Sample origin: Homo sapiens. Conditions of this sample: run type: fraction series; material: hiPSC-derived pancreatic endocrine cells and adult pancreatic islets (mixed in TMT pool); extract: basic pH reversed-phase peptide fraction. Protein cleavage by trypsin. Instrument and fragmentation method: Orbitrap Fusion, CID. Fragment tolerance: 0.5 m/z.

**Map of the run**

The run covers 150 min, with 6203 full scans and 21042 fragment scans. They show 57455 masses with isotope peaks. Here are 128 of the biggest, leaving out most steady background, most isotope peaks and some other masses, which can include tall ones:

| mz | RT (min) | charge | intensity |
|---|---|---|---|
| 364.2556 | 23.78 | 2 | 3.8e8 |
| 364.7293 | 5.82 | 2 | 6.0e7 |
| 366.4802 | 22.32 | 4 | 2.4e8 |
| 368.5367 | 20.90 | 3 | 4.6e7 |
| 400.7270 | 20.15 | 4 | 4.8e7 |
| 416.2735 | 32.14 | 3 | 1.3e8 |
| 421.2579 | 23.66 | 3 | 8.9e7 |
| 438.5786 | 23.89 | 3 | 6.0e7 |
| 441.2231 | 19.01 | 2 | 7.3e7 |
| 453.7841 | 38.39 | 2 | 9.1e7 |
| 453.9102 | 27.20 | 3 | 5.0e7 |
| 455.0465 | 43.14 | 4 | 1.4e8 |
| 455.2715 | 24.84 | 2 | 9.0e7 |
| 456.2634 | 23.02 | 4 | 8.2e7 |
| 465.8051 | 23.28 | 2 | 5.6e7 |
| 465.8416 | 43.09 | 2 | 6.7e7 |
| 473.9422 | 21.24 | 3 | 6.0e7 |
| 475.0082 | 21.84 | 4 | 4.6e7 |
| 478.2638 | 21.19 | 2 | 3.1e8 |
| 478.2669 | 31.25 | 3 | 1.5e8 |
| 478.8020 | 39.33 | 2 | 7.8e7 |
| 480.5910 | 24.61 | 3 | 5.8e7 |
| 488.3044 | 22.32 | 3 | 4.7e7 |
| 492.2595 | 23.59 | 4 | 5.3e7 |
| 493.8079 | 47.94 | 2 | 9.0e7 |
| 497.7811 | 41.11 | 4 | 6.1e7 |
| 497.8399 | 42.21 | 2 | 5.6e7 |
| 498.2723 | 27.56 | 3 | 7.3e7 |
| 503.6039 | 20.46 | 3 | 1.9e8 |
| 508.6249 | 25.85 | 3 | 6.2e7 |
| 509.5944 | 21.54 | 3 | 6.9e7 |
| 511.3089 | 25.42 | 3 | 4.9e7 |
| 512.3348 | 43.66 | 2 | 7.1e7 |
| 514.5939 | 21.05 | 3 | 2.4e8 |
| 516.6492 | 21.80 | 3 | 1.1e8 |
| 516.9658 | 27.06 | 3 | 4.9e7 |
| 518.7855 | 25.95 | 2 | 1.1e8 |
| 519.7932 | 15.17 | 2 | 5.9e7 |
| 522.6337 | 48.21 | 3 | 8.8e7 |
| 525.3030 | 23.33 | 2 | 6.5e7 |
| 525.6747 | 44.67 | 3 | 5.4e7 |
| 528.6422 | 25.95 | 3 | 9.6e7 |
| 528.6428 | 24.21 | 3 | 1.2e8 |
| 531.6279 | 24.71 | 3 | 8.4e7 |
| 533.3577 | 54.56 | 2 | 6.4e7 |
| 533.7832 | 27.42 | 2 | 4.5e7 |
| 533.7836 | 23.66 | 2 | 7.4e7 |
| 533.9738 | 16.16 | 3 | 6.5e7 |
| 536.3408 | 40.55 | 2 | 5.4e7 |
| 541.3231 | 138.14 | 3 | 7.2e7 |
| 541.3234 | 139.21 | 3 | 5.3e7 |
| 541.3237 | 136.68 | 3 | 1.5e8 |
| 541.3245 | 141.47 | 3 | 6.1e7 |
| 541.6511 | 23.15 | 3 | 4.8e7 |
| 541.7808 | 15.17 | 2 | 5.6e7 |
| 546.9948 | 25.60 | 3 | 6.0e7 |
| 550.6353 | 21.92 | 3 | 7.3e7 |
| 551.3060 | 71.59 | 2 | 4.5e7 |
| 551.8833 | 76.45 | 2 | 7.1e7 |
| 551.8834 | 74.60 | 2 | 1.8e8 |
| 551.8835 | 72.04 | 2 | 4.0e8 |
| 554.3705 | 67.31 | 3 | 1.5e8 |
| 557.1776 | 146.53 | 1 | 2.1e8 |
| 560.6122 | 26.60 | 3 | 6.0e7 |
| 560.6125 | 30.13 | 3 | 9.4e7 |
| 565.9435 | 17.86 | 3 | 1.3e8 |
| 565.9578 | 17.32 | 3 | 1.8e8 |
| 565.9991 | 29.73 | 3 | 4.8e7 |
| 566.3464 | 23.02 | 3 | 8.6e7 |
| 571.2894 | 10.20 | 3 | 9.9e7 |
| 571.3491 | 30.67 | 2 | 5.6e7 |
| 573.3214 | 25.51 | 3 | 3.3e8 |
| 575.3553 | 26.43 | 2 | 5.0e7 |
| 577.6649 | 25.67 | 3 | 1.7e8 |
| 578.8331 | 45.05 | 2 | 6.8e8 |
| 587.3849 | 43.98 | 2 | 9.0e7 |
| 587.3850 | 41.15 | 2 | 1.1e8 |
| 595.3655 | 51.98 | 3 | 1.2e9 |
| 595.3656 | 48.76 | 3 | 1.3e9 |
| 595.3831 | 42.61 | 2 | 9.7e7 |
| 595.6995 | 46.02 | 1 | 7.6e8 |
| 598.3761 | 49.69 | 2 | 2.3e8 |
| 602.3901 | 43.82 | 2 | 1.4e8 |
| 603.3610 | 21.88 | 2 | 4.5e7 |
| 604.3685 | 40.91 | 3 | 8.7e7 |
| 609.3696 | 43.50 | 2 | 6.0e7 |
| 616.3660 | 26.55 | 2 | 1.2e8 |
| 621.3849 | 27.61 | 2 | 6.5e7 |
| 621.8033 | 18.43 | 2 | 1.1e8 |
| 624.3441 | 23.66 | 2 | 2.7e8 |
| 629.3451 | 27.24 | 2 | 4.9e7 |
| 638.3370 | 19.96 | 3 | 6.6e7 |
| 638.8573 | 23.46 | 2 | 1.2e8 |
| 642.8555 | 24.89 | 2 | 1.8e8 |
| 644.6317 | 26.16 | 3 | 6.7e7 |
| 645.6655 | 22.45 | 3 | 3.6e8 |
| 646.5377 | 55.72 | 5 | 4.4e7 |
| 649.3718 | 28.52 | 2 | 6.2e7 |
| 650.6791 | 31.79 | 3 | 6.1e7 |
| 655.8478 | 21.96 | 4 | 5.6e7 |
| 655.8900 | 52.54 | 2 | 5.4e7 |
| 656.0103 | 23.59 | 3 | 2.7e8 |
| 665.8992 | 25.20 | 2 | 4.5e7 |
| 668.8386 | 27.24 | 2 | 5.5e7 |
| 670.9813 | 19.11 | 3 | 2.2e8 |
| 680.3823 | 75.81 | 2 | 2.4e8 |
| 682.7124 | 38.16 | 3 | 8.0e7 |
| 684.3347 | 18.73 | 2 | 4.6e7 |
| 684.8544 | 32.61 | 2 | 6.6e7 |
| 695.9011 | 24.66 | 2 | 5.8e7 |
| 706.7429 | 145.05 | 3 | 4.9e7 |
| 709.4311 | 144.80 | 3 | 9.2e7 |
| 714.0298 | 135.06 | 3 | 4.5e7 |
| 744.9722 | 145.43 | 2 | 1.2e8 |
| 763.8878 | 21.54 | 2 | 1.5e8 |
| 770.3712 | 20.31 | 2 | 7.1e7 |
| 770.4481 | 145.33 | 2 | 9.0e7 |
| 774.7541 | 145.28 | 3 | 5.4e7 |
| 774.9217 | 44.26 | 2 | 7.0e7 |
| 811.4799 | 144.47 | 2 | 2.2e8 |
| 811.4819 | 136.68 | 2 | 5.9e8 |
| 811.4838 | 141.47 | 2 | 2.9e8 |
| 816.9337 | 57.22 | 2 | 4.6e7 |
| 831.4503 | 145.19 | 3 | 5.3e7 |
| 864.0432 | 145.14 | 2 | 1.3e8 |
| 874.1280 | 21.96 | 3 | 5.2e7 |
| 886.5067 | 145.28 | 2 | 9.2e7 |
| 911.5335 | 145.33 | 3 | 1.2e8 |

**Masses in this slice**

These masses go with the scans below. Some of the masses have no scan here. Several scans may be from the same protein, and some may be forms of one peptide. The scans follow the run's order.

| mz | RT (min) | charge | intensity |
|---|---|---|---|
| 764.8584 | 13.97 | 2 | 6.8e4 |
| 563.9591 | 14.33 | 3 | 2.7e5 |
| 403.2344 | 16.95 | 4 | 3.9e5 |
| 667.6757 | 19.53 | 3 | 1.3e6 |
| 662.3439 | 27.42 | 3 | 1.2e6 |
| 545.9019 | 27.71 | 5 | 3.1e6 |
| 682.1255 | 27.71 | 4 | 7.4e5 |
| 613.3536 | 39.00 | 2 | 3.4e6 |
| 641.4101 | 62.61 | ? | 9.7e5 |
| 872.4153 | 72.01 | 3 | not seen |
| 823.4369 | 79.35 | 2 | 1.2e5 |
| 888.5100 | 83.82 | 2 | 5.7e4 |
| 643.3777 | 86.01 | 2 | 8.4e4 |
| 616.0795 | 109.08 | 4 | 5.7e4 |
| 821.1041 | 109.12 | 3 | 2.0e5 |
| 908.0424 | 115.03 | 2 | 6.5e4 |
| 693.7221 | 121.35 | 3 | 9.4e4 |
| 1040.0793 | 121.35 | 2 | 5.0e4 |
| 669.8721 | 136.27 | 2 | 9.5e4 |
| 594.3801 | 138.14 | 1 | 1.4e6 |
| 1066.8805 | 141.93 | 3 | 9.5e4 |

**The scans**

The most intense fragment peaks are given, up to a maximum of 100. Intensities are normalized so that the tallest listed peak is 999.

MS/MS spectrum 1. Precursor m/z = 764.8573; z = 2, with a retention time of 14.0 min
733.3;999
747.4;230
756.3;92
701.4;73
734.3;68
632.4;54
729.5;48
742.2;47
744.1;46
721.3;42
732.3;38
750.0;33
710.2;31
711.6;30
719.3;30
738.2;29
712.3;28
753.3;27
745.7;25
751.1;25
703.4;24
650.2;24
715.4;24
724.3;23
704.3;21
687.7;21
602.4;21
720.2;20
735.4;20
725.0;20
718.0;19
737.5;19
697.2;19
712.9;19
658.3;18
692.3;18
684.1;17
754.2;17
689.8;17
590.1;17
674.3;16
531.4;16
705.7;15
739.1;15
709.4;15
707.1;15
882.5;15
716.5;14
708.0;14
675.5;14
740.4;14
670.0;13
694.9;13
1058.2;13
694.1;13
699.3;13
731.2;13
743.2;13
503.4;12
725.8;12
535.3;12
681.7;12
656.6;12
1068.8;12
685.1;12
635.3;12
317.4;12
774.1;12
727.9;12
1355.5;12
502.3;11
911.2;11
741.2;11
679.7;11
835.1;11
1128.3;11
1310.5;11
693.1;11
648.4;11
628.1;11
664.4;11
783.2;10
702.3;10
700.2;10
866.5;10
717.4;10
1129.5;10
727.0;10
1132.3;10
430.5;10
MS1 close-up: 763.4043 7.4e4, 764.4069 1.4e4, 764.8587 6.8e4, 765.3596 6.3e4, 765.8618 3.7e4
Best match: (+229.16)-SAGC(+57.02)AAYM(+15.99)APER (possible, 45%); or (+229.16)-C(+57.02)ELSC(+57.02)DRGFR (unlikely, 5%)
What each peak is (best match):
719.3  a6
729.5  b6-H2O
747.4  b6

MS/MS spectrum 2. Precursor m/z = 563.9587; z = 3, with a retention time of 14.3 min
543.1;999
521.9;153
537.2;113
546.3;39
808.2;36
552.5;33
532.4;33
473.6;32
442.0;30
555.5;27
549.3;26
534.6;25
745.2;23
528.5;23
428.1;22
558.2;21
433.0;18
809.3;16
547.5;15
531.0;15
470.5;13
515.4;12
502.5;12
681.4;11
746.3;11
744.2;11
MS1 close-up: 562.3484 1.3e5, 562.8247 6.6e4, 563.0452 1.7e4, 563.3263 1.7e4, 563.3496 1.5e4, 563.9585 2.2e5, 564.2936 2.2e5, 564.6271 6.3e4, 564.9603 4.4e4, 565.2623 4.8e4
Best match: (+229.16)-M(+15.99)IGPTHGQM(+15.99)TVTR (probable, 90%)
What each peak is:
745.2  b5
746.3  b5 isotope
808.2  y7
809.3  y7 isotope

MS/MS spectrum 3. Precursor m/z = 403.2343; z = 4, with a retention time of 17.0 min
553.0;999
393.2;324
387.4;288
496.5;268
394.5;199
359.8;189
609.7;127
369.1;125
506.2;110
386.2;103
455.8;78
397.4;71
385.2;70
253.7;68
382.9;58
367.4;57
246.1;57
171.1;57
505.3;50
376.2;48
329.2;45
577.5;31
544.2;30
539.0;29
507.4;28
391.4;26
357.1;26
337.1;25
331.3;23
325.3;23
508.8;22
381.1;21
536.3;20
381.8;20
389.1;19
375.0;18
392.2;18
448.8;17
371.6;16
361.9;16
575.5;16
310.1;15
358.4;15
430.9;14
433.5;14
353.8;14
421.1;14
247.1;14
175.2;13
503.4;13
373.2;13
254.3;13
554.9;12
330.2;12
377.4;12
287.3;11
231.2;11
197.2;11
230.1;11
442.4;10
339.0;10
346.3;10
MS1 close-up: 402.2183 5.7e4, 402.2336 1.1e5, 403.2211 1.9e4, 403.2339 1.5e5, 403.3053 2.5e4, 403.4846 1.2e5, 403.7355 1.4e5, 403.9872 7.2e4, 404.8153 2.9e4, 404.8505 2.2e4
Best match: (+229.16)-VQHRPSGLIM(+15.99)AR (confident, 99%)
What each peak is:
246.1  y2
329.2  b1
369.1  b8+++
393.2  y3
496.5  b7++
506.2  y4
507.4  y4 isotope
508.8  y9++
553.0  b8++
609.7  b9++

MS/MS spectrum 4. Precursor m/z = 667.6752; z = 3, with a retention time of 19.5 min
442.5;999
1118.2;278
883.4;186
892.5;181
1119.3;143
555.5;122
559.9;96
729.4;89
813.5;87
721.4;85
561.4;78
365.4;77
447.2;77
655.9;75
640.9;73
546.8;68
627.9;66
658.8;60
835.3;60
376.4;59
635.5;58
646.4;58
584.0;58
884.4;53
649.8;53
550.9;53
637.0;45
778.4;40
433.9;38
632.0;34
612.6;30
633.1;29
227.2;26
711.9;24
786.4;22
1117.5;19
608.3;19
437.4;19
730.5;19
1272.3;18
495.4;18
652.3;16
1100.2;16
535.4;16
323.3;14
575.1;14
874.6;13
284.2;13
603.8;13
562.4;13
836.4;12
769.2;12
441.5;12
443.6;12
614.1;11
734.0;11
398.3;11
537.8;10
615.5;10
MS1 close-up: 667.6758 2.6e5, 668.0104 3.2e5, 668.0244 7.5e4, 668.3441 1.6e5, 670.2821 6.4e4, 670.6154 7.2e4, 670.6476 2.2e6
Best match: (+229.16)-SAM(+15.99)GEGGGPEPGPANAK(+229.16) (confident, 99%)
What each peak is:
365.4  y5++
376.4  y1
442.5  y7++
447.2  y2
550.9  b10-H2O++
555.5  y9++
559.9  b10++
561.4  y3
562.4  y3 isotope
584.0  y10++
612.6  y11++
627.9  b12-H2O++
637.0  b12++
640.9  y12++
711.9  b14-H2O++
721.4  b5
729.4  y5
730.5  y5 isotope
778.4  b6
786.4  y6
813.5  b16++
835.3  b7
836.4  b7 isotope
883.4  y7
884.4  y7 isotope
892.5  b8
1118.2  b10
1119.3  b10 isotope

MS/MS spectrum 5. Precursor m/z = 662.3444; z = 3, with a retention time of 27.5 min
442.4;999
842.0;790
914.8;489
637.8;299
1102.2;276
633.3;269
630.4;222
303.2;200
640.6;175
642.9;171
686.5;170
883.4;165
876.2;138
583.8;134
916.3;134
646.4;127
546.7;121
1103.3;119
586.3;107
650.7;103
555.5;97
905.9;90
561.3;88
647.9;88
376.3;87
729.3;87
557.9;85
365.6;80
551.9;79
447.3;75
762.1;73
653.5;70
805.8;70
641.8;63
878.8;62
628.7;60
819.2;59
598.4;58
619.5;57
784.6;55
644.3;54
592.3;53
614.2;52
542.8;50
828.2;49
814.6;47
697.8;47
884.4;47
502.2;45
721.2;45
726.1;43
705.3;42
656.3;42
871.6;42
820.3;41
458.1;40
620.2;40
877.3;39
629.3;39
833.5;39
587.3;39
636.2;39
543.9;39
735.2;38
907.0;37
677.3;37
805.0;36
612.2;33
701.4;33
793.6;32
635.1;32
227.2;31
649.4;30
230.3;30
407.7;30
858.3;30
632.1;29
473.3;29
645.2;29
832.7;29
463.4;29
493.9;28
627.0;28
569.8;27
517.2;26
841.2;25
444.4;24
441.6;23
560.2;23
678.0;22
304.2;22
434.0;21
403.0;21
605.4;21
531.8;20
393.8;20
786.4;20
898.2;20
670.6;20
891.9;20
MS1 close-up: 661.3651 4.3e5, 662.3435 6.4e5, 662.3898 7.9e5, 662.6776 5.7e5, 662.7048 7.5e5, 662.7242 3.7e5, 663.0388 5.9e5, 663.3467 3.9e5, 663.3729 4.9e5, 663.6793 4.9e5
Relative to scan 4, this peptide measures about 15.99 Da lighter. The peaks in common include that scan's y3, y5, y6, y7, y7++, y9++, y10++ and y12++. Shifted by that mass: scan 4's b6 to 762.1, b7 to 819.2, b8 to 876.2, b10 to 1102.2.
Best match: (+229.16)-SAMGEGGGPEPGPANAK(+229.16) (confident, 99%)
What each peak is:
376.3  y1
442.4  y7++
447.3  y2
555.5  y9++
561.3  y3
583.8  y10++
640.6  y12++
729.3  y5
762.1  b6
786.4  y6
819.2  b7
876.2  b8
877.3  b8 isotope
883.4  y7
884.4  y7 isotope
1102.2  b10
1103.3  b10 isotope

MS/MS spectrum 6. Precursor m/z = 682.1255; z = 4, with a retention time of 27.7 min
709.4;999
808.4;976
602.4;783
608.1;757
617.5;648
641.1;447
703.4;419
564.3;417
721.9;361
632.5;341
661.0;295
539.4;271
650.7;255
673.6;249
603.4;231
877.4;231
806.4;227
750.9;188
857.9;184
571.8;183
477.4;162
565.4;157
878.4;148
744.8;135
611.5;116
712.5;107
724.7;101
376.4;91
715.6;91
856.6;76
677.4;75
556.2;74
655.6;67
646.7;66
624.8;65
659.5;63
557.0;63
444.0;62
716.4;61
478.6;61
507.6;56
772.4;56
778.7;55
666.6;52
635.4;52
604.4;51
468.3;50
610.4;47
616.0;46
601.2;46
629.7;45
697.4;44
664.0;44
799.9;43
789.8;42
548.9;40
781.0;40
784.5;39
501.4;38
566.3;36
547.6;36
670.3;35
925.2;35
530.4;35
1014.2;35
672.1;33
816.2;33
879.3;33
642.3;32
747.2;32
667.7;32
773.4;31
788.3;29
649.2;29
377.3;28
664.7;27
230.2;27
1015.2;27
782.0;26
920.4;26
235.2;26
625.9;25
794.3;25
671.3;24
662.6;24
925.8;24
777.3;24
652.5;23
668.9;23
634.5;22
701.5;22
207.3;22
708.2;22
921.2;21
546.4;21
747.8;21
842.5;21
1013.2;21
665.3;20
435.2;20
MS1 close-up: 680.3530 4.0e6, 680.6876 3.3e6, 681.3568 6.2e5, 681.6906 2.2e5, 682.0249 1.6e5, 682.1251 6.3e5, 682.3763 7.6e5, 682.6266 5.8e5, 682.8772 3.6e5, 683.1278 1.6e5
Best match: (+229.16)-EQDQRPLHPVANPHAEISTK(+229.16) (confident, 99%)
What each peak is:
376.4  y1
377.3  y1 isotope
477.4  y2
478.6  y2 isotope
564.3  y3
565.4  y3 isotope
602.4  b3
603.4  b3 isotope
617.5  b8++
641.1  b15+++
677.4  y4
712.5  b4-H2O
715.6  b10++
750.9  b11++
806.4  y5
808.4  b12++
877.4  y6
878.4  y6 isotope

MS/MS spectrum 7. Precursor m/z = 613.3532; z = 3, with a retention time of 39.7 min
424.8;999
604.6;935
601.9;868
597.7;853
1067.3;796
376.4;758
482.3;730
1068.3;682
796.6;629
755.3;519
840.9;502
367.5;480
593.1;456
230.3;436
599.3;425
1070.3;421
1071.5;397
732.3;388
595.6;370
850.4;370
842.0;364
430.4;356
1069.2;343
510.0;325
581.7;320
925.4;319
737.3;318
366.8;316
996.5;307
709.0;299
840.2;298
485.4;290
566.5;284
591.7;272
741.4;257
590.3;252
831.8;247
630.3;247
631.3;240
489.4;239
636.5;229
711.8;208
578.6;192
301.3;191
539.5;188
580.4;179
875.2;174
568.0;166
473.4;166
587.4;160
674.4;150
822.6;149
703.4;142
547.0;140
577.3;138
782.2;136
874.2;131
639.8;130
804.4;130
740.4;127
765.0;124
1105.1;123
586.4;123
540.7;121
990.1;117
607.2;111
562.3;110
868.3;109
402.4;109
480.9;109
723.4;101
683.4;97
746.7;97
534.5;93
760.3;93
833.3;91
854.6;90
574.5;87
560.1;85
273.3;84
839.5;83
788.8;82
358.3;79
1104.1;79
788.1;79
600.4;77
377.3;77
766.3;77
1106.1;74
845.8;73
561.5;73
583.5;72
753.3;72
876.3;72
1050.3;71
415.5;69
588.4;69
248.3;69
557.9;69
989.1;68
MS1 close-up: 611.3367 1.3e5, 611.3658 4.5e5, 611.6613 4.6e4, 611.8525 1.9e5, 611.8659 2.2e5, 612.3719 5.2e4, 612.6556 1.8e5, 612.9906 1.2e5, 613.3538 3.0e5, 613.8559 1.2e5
Best match: unknown

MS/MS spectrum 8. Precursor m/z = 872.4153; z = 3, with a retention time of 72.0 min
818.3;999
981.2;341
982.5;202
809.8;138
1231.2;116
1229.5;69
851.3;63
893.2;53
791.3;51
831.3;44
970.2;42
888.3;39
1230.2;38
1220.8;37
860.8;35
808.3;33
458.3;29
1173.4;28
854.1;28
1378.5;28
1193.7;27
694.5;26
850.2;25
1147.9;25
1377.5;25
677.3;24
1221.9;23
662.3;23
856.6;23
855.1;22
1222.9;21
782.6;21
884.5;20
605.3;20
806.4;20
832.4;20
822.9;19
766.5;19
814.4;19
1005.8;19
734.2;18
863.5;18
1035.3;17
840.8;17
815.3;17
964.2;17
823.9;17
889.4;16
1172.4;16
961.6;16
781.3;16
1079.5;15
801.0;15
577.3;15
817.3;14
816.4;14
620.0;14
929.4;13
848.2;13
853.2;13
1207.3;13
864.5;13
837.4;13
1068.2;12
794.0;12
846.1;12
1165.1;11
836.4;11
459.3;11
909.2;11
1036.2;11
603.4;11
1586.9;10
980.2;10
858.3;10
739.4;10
Best match: unidentified

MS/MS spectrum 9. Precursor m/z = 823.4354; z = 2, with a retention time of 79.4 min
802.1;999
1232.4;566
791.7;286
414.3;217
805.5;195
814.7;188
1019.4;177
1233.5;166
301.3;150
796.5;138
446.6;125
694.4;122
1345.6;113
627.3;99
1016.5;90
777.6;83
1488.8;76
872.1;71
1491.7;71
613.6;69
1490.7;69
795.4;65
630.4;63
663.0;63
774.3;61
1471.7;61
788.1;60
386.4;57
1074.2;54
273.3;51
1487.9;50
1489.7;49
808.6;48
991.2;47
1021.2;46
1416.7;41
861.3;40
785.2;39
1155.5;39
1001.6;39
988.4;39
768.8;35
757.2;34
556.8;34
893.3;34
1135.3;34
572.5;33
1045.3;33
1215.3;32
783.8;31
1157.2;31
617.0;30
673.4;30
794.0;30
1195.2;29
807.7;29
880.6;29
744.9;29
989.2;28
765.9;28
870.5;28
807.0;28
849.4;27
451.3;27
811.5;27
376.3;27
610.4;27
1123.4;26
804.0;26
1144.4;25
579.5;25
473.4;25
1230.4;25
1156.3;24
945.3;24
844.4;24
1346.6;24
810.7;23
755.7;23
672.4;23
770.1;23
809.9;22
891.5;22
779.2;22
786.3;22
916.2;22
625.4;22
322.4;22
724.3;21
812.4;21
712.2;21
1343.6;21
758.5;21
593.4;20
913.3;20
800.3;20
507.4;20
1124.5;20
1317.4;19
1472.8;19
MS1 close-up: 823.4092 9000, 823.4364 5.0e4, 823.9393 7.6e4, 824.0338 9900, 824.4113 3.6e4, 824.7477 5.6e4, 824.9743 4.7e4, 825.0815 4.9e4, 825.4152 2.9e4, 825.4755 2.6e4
Best match: (+229.16)-ALPNC(+57.02)SFPNLQR (confident, 99%)
What each peak is:
301.3  b1
414.3  b2
625.4  b4
627.3  y5
774.3  y6
785.2  b5
786.3  b5 isotope
814.7  parent-H2O++
861.3  y7
1019.4  b7
1230.4  b9
1232.4  y10
1233.5  y10 isotope
1343.6  b10
1345.6  y11
1346.6  y11 isotope
1471.7  b11
1472.8  b11 isotope

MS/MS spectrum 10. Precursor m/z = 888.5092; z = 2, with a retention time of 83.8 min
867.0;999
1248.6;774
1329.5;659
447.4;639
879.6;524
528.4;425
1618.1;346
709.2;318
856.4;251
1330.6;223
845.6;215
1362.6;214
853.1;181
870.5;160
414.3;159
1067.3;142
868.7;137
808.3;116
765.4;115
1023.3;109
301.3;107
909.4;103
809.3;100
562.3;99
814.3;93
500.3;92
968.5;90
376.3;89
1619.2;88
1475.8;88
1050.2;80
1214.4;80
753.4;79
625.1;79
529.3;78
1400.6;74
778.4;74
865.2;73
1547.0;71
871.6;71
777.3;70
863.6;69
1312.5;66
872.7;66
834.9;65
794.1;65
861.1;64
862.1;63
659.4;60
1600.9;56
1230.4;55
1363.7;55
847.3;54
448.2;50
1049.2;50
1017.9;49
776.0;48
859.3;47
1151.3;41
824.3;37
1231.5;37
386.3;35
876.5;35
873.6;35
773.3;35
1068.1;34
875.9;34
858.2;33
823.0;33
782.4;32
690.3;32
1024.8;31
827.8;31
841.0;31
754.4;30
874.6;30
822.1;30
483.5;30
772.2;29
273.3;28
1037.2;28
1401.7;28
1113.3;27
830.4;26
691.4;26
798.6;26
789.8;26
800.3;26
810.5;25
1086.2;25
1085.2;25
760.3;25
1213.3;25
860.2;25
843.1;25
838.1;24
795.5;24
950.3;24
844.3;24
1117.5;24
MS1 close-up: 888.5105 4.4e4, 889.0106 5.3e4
Best match: (+229.16)-ALNPQNTVFDAK(+229.16) (confident, 99%)
What each peak is:
301.3  b1
376.3  y1
386.3  a2
414.3  b2
447.4  y2
448.2  y2 isotope
500.3  a3
528.4  b3
529.3  b3 isotope
562.3  y3
709.2  y4
753.4  b5
754.4  b5 isotope
808.3  y5
879.6  parent-H2O++
909.4  y6
968.5  b7
1023.3  y7
1067.3  b8
1068.1  b8 isotope
1214.4  b9
1248.6  y9
1312.5  b10-NH3
1329.5  b10
1330.6  b10 isotope
1362.6  y10
1363.7  y10 isotope
1400.6  b11
1401.7  b11 isotope
1475.8  y11

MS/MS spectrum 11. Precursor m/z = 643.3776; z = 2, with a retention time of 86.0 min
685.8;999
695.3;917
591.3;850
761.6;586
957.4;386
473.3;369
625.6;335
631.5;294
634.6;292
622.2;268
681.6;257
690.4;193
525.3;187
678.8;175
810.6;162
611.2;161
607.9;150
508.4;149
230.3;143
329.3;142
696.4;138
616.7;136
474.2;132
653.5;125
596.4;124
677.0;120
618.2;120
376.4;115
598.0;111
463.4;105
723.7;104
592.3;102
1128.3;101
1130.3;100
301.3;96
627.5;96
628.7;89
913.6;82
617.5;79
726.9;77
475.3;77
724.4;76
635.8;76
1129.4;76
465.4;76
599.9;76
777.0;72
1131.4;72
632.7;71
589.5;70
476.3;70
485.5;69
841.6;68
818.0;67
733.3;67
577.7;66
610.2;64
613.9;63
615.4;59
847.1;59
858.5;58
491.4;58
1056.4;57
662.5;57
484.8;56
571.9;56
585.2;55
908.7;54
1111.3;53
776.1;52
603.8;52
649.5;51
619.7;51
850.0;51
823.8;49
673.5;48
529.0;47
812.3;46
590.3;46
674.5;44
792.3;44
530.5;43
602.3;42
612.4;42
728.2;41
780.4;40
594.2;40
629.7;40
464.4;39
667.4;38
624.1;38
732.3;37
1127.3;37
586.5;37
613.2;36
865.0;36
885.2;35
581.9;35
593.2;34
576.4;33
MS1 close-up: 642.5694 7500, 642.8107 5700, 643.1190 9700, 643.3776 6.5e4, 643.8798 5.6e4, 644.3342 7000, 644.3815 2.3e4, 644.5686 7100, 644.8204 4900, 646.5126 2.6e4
Best match: (+229.16)-VFDVAPPGVR (confident, 99%)
What each peak is:
301.3  a1
329.3  b1
525.3  y5
591.3  b3
592.3  b3 isotope
596.4  y6
634.6  parent-H2O++
662.5  a4
690.4  b4
695.3  y7
696.4  y7 isotope
761.6  b5
810.6  y8
858.5  b6
957.4  y9

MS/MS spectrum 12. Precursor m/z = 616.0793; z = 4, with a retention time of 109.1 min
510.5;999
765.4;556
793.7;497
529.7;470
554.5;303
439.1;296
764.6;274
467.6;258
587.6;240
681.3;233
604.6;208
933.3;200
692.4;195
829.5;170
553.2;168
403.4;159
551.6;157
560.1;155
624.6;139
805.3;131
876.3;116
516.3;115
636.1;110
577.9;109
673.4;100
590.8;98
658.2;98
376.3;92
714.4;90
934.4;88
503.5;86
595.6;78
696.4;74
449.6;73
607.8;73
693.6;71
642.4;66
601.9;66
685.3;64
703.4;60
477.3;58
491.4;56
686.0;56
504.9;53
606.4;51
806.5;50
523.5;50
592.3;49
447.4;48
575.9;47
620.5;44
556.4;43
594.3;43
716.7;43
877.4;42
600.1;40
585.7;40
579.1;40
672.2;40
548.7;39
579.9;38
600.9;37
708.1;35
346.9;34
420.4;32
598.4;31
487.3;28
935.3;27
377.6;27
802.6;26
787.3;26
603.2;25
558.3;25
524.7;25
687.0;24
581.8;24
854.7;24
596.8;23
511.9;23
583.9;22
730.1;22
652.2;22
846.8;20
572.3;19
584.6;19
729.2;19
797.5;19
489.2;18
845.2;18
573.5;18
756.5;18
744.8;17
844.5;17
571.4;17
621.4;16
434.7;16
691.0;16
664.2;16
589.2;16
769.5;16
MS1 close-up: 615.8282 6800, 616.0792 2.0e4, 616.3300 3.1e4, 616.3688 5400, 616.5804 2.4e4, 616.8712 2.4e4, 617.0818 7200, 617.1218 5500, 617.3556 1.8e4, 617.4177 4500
Best match: (+229.16)-YEVALAGPALELHNC(+57.02)M(+15.99)AK(+229.16) (confident, 99%)
What each peak is:
376.3  y1
510.5  y11+++
529.7  y12+++
551.6  b9++
590.8  y14+++
594.3  y3
681.3  y9++
692.4  b4
693.6  b4 isotope
793.7  y12++
805.3  b5
806.5  b5 isotope
876.3  b6
877.4  b6 isotope
933.3  b7

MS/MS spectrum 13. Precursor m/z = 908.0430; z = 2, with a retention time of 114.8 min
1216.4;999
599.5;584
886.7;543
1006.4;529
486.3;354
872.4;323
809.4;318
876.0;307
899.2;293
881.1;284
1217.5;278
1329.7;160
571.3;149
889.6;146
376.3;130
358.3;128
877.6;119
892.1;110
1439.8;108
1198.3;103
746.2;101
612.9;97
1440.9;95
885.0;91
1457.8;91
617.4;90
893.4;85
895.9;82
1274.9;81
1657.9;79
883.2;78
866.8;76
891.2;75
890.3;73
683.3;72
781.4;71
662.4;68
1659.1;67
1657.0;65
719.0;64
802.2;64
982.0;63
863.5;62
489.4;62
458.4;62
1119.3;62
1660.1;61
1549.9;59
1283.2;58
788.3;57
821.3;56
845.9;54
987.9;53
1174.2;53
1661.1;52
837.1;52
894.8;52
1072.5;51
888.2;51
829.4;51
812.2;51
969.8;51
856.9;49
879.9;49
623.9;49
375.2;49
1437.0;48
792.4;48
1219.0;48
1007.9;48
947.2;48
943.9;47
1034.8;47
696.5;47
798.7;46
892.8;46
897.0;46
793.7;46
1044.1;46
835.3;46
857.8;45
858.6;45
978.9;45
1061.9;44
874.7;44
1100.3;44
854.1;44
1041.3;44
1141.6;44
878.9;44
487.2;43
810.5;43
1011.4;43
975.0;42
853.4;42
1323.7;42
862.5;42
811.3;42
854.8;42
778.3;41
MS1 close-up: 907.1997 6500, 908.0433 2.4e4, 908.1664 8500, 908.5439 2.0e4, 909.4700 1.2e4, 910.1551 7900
Best match: (+229.16)-QQLPLPYEQLK(+229.16) (confident, 99%)
What each peak is:
358.3  b1
376.3  y1
486.3  b2
487.2  b2 isotope
489.4  y2
571.3  a3
599.5  b3 or y3-H2O
617.4  y3
696.5  b4
746.2  y4
792.4  b5-NH3
809.4  b5
810.5  b5 isotope
889.6  b6-NH3
899.2  parent-H2O++
1006.4  y6
1216.4  y8
1217.5  y8 isotope
1329.7  y9
1439.8  b10
1440.9  b10 isotope
1457.8  y10

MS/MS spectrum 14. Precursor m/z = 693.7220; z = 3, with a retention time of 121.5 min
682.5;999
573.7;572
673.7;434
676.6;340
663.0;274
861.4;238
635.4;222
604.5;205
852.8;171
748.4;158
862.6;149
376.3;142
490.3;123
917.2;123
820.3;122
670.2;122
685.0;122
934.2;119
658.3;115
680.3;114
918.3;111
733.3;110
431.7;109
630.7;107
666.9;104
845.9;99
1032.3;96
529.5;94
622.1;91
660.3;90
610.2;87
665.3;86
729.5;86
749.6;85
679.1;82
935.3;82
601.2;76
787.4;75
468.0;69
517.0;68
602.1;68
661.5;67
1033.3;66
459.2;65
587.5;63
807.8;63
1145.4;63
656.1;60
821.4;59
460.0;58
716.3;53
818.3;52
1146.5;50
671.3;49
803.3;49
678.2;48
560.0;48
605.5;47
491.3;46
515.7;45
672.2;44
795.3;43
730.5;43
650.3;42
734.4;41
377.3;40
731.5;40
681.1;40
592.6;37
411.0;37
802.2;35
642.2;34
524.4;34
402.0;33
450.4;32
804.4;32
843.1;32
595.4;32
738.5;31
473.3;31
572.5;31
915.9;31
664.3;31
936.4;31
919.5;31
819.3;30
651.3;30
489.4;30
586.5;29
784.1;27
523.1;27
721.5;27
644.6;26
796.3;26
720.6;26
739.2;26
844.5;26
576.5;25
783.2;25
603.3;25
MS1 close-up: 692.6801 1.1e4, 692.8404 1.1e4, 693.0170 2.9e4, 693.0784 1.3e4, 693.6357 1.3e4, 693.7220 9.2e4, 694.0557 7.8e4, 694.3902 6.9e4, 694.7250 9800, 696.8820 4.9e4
Best match: (+229.16)-ELYLIGNLNSENNK(+229.16) (confident, 99%)
What each peak is:
376.3  y1
377.3  y1 isotope
490.3  y2
491.3  y2 isotope
573.7  b8++
604.5  y3
605.5  y3 isotope
610.2  y9++
630.7  b9++
635.4  b3
673.7  b10++
729.5  b11-H2O++
733.3  y4
734.4  y4 isotope
748.4  b4
820.3  y5
821.4  y5 isotope
861.4  b5
862.6  b5 isotope
934.2  y6
935.3  y6 isotope

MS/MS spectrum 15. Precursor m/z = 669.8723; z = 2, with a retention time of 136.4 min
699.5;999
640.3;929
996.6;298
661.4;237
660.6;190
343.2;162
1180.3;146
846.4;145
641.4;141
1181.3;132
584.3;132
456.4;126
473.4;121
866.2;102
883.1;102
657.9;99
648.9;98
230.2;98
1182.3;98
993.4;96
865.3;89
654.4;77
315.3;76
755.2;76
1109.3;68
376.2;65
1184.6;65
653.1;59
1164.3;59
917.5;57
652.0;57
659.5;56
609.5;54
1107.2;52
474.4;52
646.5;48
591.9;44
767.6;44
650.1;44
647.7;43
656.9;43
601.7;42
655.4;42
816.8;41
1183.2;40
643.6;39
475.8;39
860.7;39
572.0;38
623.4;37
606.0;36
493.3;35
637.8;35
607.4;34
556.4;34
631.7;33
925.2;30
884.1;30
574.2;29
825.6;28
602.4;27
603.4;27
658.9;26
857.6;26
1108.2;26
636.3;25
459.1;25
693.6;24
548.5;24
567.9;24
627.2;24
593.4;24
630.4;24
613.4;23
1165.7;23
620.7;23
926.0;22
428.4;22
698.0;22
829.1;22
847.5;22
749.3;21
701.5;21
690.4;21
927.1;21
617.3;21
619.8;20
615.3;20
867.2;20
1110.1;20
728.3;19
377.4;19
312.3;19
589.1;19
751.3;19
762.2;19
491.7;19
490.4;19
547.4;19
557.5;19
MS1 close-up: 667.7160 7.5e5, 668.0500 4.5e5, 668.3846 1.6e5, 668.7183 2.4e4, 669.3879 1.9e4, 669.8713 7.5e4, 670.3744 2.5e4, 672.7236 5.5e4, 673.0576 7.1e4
Best match: (+229.16)-LLQDFFNGR (confident, 99%)
What each peak is:
343.2  b1
428.4  a2
456.4  b2
556.4  a3
584.3  b3
640.3  y5
641.4  y5 isotope
660.6  parent-H2O++
699.5  b4
755.2  y6
846.4  b5
847.5  b5 isotope
865.3  y7-H2O
866.2  y7-NH3
867.2  y7-NH3 isotope
883.1  y7
884.1  y7 isotope
993.4  b6
996.6  y8

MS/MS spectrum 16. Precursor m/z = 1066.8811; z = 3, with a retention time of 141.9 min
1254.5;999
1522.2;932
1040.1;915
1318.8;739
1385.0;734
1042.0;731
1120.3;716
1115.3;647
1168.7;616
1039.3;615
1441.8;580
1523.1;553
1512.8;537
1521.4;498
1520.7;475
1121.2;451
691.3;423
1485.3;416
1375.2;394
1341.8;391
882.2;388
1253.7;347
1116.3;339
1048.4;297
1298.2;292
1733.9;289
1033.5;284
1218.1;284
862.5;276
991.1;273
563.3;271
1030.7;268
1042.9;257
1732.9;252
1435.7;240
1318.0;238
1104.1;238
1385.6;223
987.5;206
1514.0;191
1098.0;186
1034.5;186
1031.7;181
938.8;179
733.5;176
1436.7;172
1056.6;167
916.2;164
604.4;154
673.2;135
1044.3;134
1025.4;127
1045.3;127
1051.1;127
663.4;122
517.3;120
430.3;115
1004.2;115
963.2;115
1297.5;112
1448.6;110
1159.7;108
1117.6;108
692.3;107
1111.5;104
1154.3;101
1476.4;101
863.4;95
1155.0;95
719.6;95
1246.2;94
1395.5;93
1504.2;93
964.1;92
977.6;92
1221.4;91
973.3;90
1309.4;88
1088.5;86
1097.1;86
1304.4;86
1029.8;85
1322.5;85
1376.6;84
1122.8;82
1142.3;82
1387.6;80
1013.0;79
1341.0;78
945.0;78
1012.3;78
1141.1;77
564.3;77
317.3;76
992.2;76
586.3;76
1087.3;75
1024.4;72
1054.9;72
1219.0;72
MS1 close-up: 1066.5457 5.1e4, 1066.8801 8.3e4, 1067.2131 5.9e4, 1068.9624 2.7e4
Best match: (+229.16)-SLSSSPQAQPPRPAELSDEEVAELFQR selected as M+1 (likely, 75%); or (+229.16)-SLSSSPQAQ(+0.98)PPRPAELSDEEVAELFQR (unlikely, 10%)
What each peak is (best match):
563.3  y4
564.3  y4 isotope
586.3  b4-H2O
673.2  b5-H2O
691.3  b5
733.5  b12++
862.5  y7
863.4  y7 isotope
882.2  b15++
916.2  b7
938.8  b16++
945.0  y16++
987.5  b8
991.1  y8
992.2  y8 isotope
1039.3  b18++
1042.0  y18++
1087.3  a9
1104.1  b19++
1115.3  b9
1116.3  b9 isotope
1120.3  y9
1121.2  y9 isotope
1141.1  y20++
1168.7  b20++
1218.1  b21++
1253.7  b22++
1254.5  y22++
1297.5  y23++
1304.4  y11-H2O
1309.4  b11
1318.0  b23++
1322.5  y11
1341.0  y24++
1385.0  y25++
1435.7  y12
1436.7  y12 isotope
1448.6  b12-NH3 or b25++

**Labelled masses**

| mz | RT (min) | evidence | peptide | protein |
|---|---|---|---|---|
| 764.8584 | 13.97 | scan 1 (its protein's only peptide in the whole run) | (+229.16)-SAGC(+57.02)AAYM(+15.99)APER (only a guess) | MAP2K7, if the peptide is right (rests on one peptide) |
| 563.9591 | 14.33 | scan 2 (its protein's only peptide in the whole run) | (+229.16)-M(+15.99)IGPTHGQM(+15.99)TVTR | JAK1 (rests on one peptide) |
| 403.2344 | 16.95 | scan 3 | (+229.16)-VQHRPSGLIM(+15.99)AR | MAP2K2 |
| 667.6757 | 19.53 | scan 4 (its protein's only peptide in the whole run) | (+229.16)-SAM(+15.99)GEGGGPEPGPANAK(+229.16) | APBB1 (rests on one peptide) |
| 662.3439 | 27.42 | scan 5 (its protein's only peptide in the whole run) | (+229.16)-SAMGEGGGPEPGPANAK(+229.16) | APBB1 (rests on one peptide) |
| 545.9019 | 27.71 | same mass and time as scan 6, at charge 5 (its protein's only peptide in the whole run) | (+229.16)-EQDQRPLHPVANPHAEISTK(+229.16) | LYAR (rests on one peptide) |
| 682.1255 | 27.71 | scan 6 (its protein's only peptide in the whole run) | (+229.16)-EQDQRPLHPVANPHAEISTK(+229.16) | LYAR (rests on one peptide) |
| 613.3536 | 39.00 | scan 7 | unassigned | - |
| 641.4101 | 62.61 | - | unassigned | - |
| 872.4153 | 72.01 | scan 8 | unassigned | - |
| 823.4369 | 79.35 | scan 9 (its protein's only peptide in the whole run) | (+229.16)-ALPNC(+57.02)SFPNLQR | TTC39C (rests on one peptide) |
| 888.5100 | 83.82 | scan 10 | (+229.16)-ALNPQNTVFDAK(+229.16) | HSPA1A |
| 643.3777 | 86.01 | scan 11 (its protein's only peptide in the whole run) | (+229.16)-VFDVAPPGVR | DHX34 (rests on one peptide) |
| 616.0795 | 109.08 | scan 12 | (+229.16)-YEVALAGPALELHNC(+57.02)M(+15.99)AK(+229.16) | BABAM1 |
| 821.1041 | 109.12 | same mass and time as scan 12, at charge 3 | (+229.16)-YEVALAGPALELHNC(+57.02)M(+15.99)AK(+229.16) | BABAM1 |
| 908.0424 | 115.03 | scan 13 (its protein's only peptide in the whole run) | (+229.16)-QQLPLPYEQLK(+229.16) | MAD2L1BP (rests on one peptide) |
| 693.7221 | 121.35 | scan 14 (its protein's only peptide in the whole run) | (+229.16)-ELYLIGNLNSENNK(+229.16) | LRRC8D (rests on one peptide) |
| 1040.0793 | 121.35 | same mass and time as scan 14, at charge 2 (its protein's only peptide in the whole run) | (+229.16)-ELYLIGNLNSENNK(+229.16) | LRRC8D (rests on one peptide) |
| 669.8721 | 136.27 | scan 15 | (+229.16)-LLQDFFNGR | HSPA1A |
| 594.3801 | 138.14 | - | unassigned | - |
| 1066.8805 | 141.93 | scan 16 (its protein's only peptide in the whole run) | (+229.16)-SLSSSPQAQPPRPAELSDEEVAELFQR selected as M+1 (modification uncertain) | GRIPAP1 (rests on one peptide) |

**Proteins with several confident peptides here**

- Scans 10 and 15: 2 peptides of Heat shock 70 kDa protein 1A (HSPA1A, P0DMV8). These scans cover residues 60-71 and 349-357 of its 641 residues.